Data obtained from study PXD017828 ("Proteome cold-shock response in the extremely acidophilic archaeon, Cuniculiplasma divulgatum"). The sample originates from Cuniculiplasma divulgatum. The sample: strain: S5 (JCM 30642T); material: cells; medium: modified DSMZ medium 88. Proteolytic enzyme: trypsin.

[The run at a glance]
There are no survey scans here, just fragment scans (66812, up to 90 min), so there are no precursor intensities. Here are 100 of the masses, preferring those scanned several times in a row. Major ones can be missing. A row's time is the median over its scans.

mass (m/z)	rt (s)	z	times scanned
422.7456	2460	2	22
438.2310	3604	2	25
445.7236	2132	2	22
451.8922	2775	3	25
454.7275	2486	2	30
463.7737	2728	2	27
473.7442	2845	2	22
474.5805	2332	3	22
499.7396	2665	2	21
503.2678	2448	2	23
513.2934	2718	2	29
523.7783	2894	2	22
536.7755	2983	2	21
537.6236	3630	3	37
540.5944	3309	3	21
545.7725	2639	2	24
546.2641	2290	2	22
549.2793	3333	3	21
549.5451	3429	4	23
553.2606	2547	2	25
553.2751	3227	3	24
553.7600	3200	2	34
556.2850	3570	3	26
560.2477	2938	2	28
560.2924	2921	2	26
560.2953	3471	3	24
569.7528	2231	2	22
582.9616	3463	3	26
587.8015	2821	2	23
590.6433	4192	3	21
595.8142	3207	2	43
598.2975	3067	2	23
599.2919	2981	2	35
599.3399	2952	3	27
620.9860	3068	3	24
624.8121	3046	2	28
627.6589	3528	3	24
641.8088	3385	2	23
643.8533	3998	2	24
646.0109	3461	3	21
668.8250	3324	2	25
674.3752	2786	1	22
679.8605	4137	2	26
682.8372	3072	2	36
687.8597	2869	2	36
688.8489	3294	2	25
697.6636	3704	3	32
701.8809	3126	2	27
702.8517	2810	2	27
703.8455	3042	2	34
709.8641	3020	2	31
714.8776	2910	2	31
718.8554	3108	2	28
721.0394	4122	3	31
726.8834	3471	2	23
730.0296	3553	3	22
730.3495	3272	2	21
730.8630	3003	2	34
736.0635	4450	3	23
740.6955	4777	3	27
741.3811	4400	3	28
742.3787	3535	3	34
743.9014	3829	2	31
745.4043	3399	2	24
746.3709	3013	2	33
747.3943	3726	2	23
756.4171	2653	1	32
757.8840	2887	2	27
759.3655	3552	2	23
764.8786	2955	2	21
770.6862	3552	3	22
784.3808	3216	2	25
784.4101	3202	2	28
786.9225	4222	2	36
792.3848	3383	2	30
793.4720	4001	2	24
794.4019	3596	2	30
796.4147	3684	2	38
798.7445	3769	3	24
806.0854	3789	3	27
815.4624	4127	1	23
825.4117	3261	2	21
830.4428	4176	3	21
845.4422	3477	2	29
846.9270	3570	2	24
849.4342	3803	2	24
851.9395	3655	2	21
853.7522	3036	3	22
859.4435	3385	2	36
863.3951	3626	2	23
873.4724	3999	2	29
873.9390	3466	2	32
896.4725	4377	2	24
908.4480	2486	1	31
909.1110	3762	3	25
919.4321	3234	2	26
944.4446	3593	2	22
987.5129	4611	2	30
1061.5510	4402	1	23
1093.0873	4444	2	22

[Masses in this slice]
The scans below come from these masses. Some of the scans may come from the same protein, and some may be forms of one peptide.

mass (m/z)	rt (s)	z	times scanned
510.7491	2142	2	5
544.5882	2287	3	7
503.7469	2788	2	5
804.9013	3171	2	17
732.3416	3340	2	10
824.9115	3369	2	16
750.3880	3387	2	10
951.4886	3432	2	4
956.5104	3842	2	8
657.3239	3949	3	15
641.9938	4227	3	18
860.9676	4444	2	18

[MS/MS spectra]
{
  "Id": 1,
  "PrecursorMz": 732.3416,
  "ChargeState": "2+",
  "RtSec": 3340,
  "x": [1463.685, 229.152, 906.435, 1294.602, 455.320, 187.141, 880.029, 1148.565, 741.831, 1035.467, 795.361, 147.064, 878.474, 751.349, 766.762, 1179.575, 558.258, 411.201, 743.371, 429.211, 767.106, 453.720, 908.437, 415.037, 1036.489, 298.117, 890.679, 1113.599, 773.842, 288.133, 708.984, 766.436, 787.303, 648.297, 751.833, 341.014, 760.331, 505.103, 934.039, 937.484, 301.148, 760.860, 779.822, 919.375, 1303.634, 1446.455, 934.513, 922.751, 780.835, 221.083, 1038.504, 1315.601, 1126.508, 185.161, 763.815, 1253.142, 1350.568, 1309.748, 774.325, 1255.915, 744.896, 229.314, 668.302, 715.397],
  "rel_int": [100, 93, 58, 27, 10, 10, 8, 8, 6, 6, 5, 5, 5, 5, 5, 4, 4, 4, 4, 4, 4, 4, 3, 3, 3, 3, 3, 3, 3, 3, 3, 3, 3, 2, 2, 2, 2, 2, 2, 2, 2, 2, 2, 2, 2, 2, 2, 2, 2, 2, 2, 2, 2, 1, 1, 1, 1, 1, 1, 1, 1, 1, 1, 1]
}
Rank 1: EWLEPDYEQVR (confidence 90%)
From: FeCT family ABC transporter substrate-binding component (CPM_0453, A0A1N5T6W4)
What each peak is:
- a2+, 288.133
- b2-H2O+, 298.117
- b3-H2O+, 411.201
- b3+, 429.211
- y7++, 453.720
- b4+, 558.258
- y7+, 906.435
- y8+, 1035.467
- y9+, 1148.565
- prec+, 1463.685

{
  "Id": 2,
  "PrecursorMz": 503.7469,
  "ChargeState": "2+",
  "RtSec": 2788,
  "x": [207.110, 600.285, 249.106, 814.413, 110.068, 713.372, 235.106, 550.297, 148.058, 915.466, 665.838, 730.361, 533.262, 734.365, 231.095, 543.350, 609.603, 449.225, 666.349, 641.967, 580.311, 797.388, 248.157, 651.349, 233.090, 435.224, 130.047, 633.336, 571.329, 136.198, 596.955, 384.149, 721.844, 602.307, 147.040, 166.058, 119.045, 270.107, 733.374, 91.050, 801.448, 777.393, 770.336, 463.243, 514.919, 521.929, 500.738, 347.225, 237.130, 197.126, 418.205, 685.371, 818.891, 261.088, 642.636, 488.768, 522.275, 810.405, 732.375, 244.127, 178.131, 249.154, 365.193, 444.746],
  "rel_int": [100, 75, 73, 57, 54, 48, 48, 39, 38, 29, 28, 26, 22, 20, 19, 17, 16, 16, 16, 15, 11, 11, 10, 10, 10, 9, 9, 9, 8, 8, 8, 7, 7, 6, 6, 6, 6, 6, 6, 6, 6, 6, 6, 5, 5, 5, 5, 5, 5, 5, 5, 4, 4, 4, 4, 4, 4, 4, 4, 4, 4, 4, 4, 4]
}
Rank 1: no reliable match

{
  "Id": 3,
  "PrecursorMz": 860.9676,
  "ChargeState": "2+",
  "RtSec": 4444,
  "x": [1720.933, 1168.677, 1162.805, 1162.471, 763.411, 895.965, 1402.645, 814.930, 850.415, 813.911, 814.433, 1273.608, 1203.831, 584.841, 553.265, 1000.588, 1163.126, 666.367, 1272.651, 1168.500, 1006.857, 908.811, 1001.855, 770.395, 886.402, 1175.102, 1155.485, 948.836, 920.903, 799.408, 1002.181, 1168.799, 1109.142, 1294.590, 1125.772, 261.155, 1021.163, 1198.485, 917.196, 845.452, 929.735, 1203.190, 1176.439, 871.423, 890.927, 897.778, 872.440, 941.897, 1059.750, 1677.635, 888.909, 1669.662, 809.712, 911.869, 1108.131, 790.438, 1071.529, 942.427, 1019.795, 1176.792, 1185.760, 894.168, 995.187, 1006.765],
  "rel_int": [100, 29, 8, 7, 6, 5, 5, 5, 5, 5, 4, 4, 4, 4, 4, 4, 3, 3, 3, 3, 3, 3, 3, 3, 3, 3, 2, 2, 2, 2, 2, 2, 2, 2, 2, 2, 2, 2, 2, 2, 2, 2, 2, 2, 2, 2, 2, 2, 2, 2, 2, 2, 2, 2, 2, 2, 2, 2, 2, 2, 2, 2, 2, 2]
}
Rank 1: IFEYPAPLPLIYER (confidence 90%)
From: Lysine--tRNA ligase (lysS, A0A1R4A520)
What each peak is:
- b2+, 261.155
- b4+, 553.265
- y10++, 584.841
- y11++, 666.367
- y6+, 790.438
- y8+, 1000.588
- y10+, 1168.677
- prec+, 1720.933

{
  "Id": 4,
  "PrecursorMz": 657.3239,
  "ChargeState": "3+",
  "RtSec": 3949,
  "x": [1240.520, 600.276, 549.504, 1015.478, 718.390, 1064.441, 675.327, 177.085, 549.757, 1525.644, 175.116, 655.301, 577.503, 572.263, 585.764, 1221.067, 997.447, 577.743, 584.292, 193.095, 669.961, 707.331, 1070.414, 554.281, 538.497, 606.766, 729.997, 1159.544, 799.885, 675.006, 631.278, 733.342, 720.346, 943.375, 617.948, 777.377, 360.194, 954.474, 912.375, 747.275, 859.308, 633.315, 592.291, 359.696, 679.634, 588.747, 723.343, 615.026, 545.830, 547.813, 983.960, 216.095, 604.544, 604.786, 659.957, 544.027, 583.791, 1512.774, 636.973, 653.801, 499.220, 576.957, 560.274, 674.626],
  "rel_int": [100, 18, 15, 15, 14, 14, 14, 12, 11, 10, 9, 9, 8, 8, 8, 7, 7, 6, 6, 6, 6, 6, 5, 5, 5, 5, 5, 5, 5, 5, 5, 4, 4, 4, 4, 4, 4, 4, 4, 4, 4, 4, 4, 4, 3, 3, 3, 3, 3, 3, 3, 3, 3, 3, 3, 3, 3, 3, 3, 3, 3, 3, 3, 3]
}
Rank 1: unassigned

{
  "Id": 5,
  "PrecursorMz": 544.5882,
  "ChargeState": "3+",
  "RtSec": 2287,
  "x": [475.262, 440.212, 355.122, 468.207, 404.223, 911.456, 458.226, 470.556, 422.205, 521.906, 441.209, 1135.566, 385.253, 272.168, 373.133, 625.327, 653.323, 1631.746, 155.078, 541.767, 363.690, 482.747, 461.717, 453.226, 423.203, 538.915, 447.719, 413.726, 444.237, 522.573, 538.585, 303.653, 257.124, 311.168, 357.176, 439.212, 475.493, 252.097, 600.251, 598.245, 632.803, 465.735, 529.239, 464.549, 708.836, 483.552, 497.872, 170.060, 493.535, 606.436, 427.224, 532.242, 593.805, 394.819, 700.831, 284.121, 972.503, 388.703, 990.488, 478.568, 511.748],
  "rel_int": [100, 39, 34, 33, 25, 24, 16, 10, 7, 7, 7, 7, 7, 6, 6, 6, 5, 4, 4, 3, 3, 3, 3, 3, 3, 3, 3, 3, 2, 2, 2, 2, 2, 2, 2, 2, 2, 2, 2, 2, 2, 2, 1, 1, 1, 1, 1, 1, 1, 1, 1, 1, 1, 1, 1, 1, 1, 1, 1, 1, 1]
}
Rank 1: NTDDPVSINEDERK (confidence 60%); alternatively other (confidence 40%)
From: Lysine--tRNA ligase (lysS, A0A1R4A520), if the peptide is right
What each peak is:
- prec-H2O+++, 538.585
- prec-NH3+++, 538.915
- y10++, 593.805
- y12++, 708.836
- y8+, 990.488
- prec+, 1631.746

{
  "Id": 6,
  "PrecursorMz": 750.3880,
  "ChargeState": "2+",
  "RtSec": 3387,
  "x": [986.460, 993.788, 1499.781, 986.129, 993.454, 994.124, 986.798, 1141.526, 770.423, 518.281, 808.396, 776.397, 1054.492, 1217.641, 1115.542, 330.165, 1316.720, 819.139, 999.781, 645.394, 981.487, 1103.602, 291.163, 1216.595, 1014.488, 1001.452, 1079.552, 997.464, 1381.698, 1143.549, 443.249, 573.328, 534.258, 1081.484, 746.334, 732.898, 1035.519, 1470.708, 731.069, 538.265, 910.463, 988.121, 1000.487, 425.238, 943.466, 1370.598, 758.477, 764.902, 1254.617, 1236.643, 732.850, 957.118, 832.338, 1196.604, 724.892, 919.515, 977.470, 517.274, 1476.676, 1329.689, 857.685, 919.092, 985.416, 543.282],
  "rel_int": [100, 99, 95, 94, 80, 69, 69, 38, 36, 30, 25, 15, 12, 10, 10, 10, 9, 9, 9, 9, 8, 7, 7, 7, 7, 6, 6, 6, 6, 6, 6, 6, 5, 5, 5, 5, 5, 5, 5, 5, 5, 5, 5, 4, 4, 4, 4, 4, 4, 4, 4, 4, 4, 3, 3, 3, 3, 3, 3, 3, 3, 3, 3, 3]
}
Rank 1: VALTTAEYLAYER (confidence 90%)
From: A-type ATP synthase subunit B (atpB, A0A1R4A4P9)
What each peak is:
- y4+, 538.265
- y7+, 943.466
- y8-NH3+, 997.464
- y8+, 1014.488
- y9+, 1115.542
- b11+, 1196.604
- y10+, 1216.595
- y11+, 1329.689
- prec+, 1499.781

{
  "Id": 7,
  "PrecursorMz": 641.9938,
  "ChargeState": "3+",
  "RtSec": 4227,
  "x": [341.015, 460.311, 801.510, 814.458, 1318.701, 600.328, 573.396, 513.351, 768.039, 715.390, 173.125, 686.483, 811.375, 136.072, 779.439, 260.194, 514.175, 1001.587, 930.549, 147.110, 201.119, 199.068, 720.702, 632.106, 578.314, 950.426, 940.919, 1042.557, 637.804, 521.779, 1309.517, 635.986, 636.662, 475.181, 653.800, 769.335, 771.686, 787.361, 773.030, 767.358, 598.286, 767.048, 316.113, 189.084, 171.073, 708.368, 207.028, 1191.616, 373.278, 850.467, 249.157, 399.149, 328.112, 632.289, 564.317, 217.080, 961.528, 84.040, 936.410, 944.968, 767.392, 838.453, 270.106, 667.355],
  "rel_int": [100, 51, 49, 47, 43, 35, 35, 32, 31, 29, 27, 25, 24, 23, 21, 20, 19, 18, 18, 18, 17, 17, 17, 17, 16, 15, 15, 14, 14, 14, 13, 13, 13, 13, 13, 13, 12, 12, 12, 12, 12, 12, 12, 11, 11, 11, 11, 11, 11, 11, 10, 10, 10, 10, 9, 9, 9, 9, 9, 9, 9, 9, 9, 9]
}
Rank 1: ESEFIYLADDIDPLRK (confidence 90%)
From: Lysine--tRNA ligase (lysS, A0A1R4A520)
What each peak is:
- y1+, 147.110
- a2+, 189.084
- b2-H2O+, 199.068
- b2+, 217.080
- b3-H2O+, 328.112
- b4-H2O+, 475.181
- y4+, 513.351
- y9++, 521.779
- y10++, 578.314
- prec-H2O+++, 635.986
- b6+, 769.335
- y9+, 1042.557
- y11+, 1318.701

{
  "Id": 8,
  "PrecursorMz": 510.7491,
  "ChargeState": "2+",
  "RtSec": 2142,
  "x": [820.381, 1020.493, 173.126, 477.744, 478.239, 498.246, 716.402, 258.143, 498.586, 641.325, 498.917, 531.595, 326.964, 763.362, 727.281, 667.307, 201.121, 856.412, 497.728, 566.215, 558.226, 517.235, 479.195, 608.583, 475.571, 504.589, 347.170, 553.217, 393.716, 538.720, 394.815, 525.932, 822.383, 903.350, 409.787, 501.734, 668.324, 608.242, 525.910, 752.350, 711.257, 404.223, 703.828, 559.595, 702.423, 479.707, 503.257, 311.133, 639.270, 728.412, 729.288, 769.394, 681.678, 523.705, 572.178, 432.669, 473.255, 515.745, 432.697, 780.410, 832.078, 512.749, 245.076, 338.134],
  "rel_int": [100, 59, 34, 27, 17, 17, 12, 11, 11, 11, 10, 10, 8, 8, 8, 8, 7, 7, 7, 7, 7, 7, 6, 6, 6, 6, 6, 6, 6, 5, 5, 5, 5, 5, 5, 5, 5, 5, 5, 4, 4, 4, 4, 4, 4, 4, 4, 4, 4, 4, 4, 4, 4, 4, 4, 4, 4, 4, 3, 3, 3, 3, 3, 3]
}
Rank 1: TVGSITDDGR (confidence 90%)
From: HerA helicase (CPM_0647, A0A1N5TTF5)
What each peak is:
- a2+, 173.126
- b2+, 201.121
- b3+, 258.143
- y3+, 347.170
- y7+, 763.362
- y8+, 820.381
- prec+, 1020.493

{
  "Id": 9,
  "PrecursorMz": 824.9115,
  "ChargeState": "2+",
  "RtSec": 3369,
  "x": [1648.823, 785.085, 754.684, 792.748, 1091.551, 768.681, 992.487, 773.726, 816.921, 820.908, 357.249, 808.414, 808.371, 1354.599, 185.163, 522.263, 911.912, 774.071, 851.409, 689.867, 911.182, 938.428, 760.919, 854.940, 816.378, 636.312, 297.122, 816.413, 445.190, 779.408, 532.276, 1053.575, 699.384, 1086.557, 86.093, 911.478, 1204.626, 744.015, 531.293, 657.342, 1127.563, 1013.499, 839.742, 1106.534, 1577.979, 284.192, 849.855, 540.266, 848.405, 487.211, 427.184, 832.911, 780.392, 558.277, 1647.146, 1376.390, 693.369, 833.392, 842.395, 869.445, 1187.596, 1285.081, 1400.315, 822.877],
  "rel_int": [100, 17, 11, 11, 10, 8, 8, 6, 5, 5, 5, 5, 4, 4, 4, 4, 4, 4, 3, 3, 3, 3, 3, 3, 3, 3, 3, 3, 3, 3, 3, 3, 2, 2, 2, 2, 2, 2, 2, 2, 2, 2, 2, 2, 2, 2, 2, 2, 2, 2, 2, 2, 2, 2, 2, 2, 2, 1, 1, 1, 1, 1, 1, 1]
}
Rank 1: ESVEIVGDAINPYSR (confidence 90%)
From: A-type ATP synthase subunit B (atpB, A0A1R4A4P9)
What each peak is:
- b4-H2O+, 427.184
- b4+, 445.190
- y4+, 522.263
- b5-H2O+, 540.266
- b5+, 558.277
- y5+, 636.312
- b6+, 657.342
- prec-NH3++, 816.413
- y9+, 992.487
- b10+, 1013.499
- y10+, 1091.551
- b11+, 1127.563
- y11-NH3+, 1187.596
- y11+, 1204.626
- prec+, 1648.823

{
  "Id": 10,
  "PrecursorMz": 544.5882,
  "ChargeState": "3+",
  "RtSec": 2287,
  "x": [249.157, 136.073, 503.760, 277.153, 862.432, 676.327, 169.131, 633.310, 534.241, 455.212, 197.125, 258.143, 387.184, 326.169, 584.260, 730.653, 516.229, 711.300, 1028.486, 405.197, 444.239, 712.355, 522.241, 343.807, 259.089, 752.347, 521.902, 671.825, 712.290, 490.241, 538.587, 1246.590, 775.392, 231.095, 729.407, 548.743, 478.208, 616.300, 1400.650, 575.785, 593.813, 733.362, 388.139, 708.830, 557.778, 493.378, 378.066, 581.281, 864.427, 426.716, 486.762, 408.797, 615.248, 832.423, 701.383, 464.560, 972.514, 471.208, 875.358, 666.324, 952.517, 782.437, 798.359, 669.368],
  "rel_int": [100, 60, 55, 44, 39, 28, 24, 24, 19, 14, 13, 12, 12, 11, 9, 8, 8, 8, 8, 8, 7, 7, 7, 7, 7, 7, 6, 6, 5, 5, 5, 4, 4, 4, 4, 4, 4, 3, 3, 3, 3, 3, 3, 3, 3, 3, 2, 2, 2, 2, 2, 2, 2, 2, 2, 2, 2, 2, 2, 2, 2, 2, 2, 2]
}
Rank 1: NTDDPVSINEDERK (confidence 60%); alternatively other (confidence 40%)
From: Lysine--tRNA ligase (lysS, A0A1R4A520), if the peptide is right
What each peak is:
- prec-H2O+++, 538.587
- y10++, 593.813
- y5+, 676.327
- y12++, 708.830
- b7-H2O+, 711.300
- b7-NH3+, 712.290

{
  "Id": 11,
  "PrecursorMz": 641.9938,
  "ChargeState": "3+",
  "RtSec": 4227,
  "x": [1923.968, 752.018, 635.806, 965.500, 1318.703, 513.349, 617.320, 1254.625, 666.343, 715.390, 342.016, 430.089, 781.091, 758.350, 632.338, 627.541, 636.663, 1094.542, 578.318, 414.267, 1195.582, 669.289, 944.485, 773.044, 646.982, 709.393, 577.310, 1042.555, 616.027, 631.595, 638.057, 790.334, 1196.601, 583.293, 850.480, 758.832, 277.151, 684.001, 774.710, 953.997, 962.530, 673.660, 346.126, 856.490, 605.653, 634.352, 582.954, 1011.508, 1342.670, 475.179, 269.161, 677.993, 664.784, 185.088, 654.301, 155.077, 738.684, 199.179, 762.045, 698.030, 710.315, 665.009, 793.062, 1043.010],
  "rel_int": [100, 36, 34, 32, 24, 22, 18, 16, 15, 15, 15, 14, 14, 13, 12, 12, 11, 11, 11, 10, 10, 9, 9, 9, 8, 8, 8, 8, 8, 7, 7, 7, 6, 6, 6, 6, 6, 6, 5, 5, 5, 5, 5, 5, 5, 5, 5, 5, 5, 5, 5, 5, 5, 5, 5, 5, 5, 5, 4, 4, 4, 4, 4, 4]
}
The same precursor as scan 7 and at about the same time. The peaks in common include that scan's y4+, y9+, y10++ and y11+.
Rank 1: ESEFIYLADDIDPLRK (confidence 90%)
From: Lysine--tRNA ligase (lysS, A0A1R4A520)
What each peak is:
- b3+, 346.126
- b4-H2O+, 475.179
- y4+, 513.349
- y10++, 578.318
- y7+, 856.490
- y9+, 1042.555
- y11+, 1318.703
- prec+, 1923.968

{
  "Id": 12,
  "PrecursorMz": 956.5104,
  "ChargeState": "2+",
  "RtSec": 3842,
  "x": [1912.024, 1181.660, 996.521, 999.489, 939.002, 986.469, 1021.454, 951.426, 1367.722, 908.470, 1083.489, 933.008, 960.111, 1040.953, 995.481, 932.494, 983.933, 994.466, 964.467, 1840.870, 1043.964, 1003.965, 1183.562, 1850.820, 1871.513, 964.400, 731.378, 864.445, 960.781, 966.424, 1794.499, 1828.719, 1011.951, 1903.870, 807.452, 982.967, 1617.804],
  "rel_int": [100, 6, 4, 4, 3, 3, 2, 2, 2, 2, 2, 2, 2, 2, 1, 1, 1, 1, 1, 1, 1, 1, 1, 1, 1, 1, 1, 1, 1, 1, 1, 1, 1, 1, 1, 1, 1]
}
Rank 1: IFNGLGEPIDNGPQLLSK (confidence 60%); alternatively other (confidence 40%)
From: A-type ATP synthase subunit B (atpB, A0A1R4A4P9), if the peptide is right
What each peak is:
- b7+, 731.378
- y11+, 1181.660
- y13+, 1367.722
- prec+, 1912.024

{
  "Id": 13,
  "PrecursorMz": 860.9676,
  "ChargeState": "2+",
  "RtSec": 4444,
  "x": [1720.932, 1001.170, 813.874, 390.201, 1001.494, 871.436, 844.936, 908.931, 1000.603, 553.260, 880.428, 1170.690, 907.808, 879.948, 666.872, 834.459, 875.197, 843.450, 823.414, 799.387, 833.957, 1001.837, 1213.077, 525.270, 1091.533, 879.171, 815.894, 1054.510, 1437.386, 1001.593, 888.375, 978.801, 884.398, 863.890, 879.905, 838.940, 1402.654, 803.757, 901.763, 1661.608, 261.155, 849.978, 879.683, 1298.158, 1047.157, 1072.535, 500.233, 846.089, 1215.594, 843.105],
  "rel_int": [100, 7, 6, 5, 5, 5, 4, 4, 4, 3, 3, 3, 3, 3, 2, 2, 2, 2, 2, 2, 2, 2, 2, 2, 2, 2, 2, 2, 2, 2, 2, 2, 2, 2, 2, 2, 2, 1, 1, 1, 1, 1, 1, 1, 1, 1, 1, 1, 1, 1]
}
Rank 1: IFEYPAPLPLIYER (confidence 60%); alternatively other (confidence 40%)
From: Lysine--tRNA ligase (lysS, A0A1R4A520), if the peptide is right
What each peak is:
- b2+, 261.155
- b3+, 390.201
- a4+, 525.270
- b4+, 553.260
- prec+, 1720.932

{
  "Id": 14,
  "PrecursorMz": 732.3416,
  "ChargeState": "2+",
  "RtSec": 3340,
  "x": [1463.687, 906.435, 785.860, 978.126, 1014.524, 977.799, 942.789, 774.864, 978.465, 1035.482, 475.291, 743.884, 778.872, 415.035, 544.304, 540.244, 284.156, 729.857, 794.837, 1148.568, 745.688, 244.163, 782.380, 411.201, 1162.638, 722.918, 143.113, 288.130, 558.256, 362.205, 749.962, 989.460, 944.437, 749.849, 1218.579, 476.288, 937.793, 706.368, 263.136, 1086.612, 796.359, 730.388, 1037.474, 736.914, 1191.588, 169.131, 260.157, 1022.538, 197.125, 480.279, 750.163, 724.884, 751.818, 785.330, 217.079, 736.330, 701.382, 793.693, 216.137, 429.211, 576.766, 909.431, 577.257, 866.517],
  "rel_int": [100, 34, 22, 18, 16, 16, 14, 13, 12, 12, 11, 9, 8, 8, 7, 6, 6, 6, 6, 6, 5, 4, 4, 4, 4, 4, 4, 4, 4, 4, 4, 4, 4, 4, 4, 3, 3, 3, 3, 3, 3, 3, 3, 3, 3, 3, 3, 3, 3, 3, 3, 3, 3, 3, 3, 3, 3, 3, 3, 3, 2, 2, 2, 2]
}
Same precursor as scan 1 and at about the same time. Shared peaks include scan 1's b3+, b4+, y7+, y8+ and y9+.
Rank 1: EWLEPDYEQVR (confidence 90%)
From: FeCT family ABC transporter substrate-binding component (CPM_0453, A0A1N5T6W4)
What each peak is:
- a2+, 288.130
- b3-H2O+, 411.201
- b3+, 429.211
- b4-H2O+, 540.244
- b4+, 558.256
- y7+, 906.435
- y8+, 1035.482
- y9+, 1148.568
- prec+, 1463.687

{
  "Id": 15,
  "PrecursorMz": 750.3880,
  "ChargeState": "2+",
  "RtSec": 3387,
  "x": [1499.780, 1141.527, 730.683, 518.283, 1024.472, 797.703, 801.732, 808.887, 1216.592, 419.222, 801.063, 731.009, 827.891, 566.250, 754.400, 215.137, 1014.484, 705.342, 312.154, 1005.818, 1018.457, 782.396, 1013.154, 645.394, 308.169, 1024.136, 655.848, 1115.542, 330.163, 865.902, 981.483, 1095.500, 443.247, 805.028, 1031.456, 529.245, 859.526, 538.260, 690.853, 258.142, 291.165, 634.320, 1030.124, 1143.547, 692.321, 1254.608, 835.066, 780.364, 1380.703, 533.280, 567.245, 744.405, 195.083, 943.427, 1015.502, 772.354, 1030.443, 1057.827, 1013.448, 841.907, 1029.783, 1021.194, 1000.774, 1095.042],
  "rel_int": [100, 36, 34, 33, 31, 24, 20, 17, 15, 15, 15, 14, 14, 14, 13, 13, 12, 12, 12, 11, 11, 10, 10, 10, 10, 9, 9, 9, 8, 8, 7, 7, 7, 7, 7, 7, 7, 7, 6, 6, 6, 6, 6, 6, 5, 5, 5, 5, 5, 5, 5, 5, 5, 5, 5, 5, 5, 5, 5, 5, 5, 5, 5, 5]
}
Same precursor as scan 6 and at about the same time. Shared peaks include scan 6's y4+, y8+, y9+ and y10+.
Rank 1: VALTTAEYLAYER (confidence 90%)
From: A-type ATP synthase subunit B (atpB, A0A1R4A4P9)
What each peak is:
- y4+, 538.260
- y5-NH3+, 634.320
- y8+, 1014.484
- y9+, 1115.542
- y10+, 1216.592
- prec+, 1499.780

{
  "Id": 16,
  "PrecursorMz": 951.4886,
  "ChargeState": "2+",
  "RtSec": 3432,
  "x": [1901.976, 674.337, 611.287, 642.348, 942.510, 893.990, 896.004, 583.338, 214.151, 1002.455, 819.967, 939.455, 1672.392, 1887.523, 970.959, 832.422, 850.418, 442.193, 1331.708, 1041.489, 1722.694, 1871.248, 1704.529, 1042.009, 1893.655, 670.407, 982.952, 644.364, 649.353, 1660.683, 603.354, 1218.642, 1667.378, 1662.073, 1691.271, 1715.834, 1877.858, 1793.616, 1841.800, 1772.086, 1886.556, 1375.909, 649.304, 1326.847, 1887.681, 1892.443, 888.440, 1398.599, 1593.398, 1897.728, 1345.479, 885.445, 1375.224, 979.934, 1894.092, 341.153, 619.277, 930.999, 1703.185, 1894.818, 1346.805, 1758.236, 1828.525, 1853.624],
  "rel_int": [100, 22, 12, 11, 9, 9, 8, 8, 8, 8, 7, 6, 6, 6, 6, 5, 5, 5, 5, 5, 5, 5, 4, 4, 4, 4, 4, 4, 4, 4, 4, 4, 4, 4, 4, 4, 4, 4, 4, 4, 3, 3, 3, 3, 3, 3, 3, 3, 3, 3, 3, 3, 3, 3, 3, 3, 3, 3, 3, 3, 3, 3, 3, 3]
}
Rank 1: IDQDVLSQC(cam)NSQIILR (confidence 60%); alternatively other (confidence 40%)
From: HerA helicase (CPM_0647, A0A1N5TTF5), if the peptide is right
What each peak is:
- y10+, 1218.642
- y11+, 1331.708
- prec+, 1901.976

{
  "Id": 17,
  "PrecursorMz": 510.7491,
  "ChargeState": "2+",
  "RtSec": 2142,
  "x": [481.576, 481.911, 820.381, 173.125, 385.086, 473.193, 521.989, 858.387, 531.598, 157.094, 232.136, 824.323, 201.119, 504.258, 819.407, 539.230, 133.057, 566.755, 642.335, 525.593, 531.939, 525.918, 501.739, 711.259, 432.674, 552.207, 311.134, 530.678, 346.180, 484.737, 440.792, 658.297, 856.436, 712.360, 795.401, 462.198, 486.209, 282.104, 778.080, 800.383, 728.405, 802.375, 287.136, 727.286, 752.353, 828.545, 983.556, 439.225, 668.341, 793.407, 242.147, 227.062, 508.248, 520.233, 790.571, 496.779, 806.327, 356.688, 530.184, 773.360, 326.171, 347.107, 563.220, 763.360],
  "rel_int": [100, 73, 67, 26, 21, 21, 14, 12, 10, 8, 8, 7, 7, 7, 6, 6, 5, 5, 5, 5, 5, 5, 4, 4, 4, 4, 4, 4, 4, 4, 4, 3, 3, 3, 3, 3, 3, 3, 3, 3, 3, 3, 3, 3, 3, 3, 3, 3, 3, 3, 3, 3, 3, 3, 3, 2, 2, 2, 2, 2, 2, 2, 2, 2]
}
Rank 1: TVGSITDDGR (confidence 90%)
From: HerA helicase (CPM_0647, A0A1N5TTF5)
What each peak is:
- a2+, 173.125
- y2+, 232.136
- y4+, 462.198
- prec-H2O++, 501.739
- y7+, 763.360
- y8-H2O+, 802.375
- y8+, 820.381

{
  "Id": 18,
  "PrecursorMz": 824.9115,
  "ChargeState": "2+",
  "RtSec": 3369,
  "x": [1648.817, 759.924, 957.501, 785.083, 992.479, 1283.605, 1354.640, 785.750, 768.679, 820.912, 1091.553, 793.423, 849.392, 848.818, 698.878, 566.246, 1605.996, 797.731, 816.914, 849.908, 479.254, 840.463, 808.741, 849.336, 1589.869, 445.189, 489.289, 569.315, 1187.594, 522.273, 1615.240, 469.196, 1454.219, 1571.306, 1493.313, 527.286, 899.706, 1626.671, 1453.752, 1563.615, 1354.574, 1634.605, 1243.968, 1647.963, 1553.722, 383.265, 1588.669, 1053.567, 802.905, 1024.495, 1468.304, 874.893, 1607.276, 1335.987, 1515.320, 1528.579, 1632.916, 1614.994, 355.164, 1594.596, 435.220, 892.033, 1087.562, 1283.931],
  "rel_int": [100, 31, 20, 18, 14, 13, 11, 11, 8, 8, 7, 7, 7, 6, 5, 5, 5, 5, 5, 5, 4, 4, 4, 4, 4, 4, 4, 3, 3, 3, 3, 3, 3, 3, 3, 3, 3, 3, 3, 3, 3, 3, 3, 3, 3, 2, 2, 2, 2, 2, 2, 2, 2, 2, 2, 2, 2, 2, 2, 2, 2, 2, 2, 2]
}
The same precursor as scan 9 and at about the same time. Recurring here: scan 9's b4+, y4+, y9+ and y10+.
Rank 1: ESVEIVGDAINPYSR (confidence 90%)
From: A-type ATP synthase subunit B (atpB, A0A1R4A4P9)
What each peak is:
- b4+, 445.189
- y4+, 522.273
- y9+, 992.479
- y10+, 1091.553
- y11-NH3+, 1187.594
- prec+, 1648.817

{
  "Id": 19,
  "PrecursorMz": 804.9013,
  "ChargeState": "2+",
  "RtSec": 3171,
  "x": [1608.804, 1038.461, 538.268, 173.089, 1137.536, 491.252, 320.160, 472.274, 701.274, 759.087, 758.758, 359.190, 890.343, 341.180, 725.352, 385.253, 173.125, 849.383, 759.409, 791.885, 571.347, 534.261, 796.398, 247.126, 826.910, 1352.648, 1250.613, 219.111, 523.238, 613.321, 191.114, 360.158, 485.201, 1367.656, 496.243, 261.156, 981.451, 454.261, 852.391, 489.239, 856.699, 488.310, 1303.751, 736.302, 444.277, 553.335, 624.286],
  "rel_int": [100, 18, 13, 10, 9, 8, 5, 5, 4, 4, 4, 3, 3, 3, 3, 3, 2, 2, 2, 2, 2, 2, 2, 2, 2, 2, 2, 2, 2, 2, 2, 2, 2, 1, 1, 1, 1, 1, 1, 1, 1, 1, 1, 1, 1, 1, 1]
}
Rank 1: SLSAIVGEESLSSSDK (confidence 90%)
From: A-type ATP synthase subunit B (atpB, A0A1R4A4P9)
What each peak is:
- a2+, 173.125
- b4-H2O+, 341.180
- b4+, 359.190
- b5-H2O+, 454.261
- b5+, 472.274
- y5+, 523.238
- b6-H2O+, 553.335
- b6+, 571.347
- prec-NH3++, 796.398
- y8+, 852.391
- y9+, 981.451
- y10+, 1038.461
- y11+, 1137.536
- y12+, 1250.613
- prec+, 1608.804

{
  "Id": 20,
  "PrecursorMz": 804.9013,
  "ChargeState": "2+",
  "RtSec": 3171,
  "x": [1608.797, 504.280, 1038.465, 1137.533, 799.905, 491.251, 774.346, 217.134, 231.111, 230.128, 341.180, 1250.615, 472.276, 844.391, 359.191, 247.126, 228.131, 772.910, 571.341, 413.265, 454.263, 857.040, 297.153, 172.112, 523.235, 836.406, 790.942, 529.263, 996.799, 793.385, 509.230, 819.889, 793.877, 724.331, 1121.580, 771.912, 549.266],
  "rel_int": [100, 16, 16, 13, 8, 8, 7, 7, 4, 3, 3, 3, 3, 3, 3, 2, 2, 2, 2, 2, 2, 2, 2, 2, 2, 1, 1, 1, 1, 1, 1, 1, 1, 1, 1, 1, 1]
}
The same precursor as scan 19 and at about the same time. Shared peaks include scan 19's b4+, b5+, b6+, y5+, y10+, y11+ and y12+.
Rank 1: SLSAIVGEESLSSSDK (confidence 90%)
From: A-type ATP synthase subunit B (atpB, A0A1R4A4P9)
What each peak is:
- b4-H2O+, 341.180
- b4+, 359.191
- b5-H2O+, 454.263
- b5+, 472.276
- y5+, 523.235
- b6+, 571.341
- y10+, 1038.465
- y11+, 1137.533
- y12+, 1250.615
- prec+, 1608.797

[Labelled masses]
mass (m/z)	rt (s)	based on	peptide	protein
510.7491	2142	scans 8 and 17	TVGSITDDGR	HerA helicase (A0A1N5TTF5)
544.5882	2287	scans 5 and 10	NTDDPVSINEDERK (uncertain)	lysS, if the peptide is right
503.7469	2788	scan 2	unassigned	-
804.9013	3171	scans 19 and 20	SLSAIVGEESLSSSDK	atpB
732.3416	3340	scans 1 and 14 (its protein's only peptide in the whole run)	EWLEPDYEQVR	FeCT family ABC transporter substrate-binding component (A0A1N5T6W4) (rests on one peptide)
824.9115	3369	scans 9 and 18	ESVEIVGDAINPYSR	atpB
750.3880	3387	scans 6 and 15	VALTTAEYLAYER	atpB
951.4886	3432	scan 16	IDQDVLSQC(cam)NSQIILR (uncertain)	HerA helicase (A0A1N5TTF5), if the peptide is right
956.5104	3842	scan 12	IFNGLGEPIDNGPQLLSK (uncertain)	atpB, if the peptide is right
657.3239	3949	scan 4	unassigned	-
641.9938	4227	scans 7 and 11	ESEFIYLADDIDPLRK	lysS
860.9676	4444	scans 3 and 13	IFEYPAPLPLIYER	lysS

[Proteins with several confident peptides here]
- Scans 3, 7 and 11: 2 peptides of Lysine--tRNA ligase (lysS, A0A1R4A520). These scans cover residues 51-66 and 246-259 of its 500 residues. Scans 5, 10 and 13 may belong here too.
- Scans 6, 9, 15, 18, 19 and 20: 3 peptides of A-type ATP synthase subunit B (atpB, A0A1R4A4P9). These scans cover residues 108-122, 228-240 and 385-400 of its 458 residues. Scan 12 may belong here too.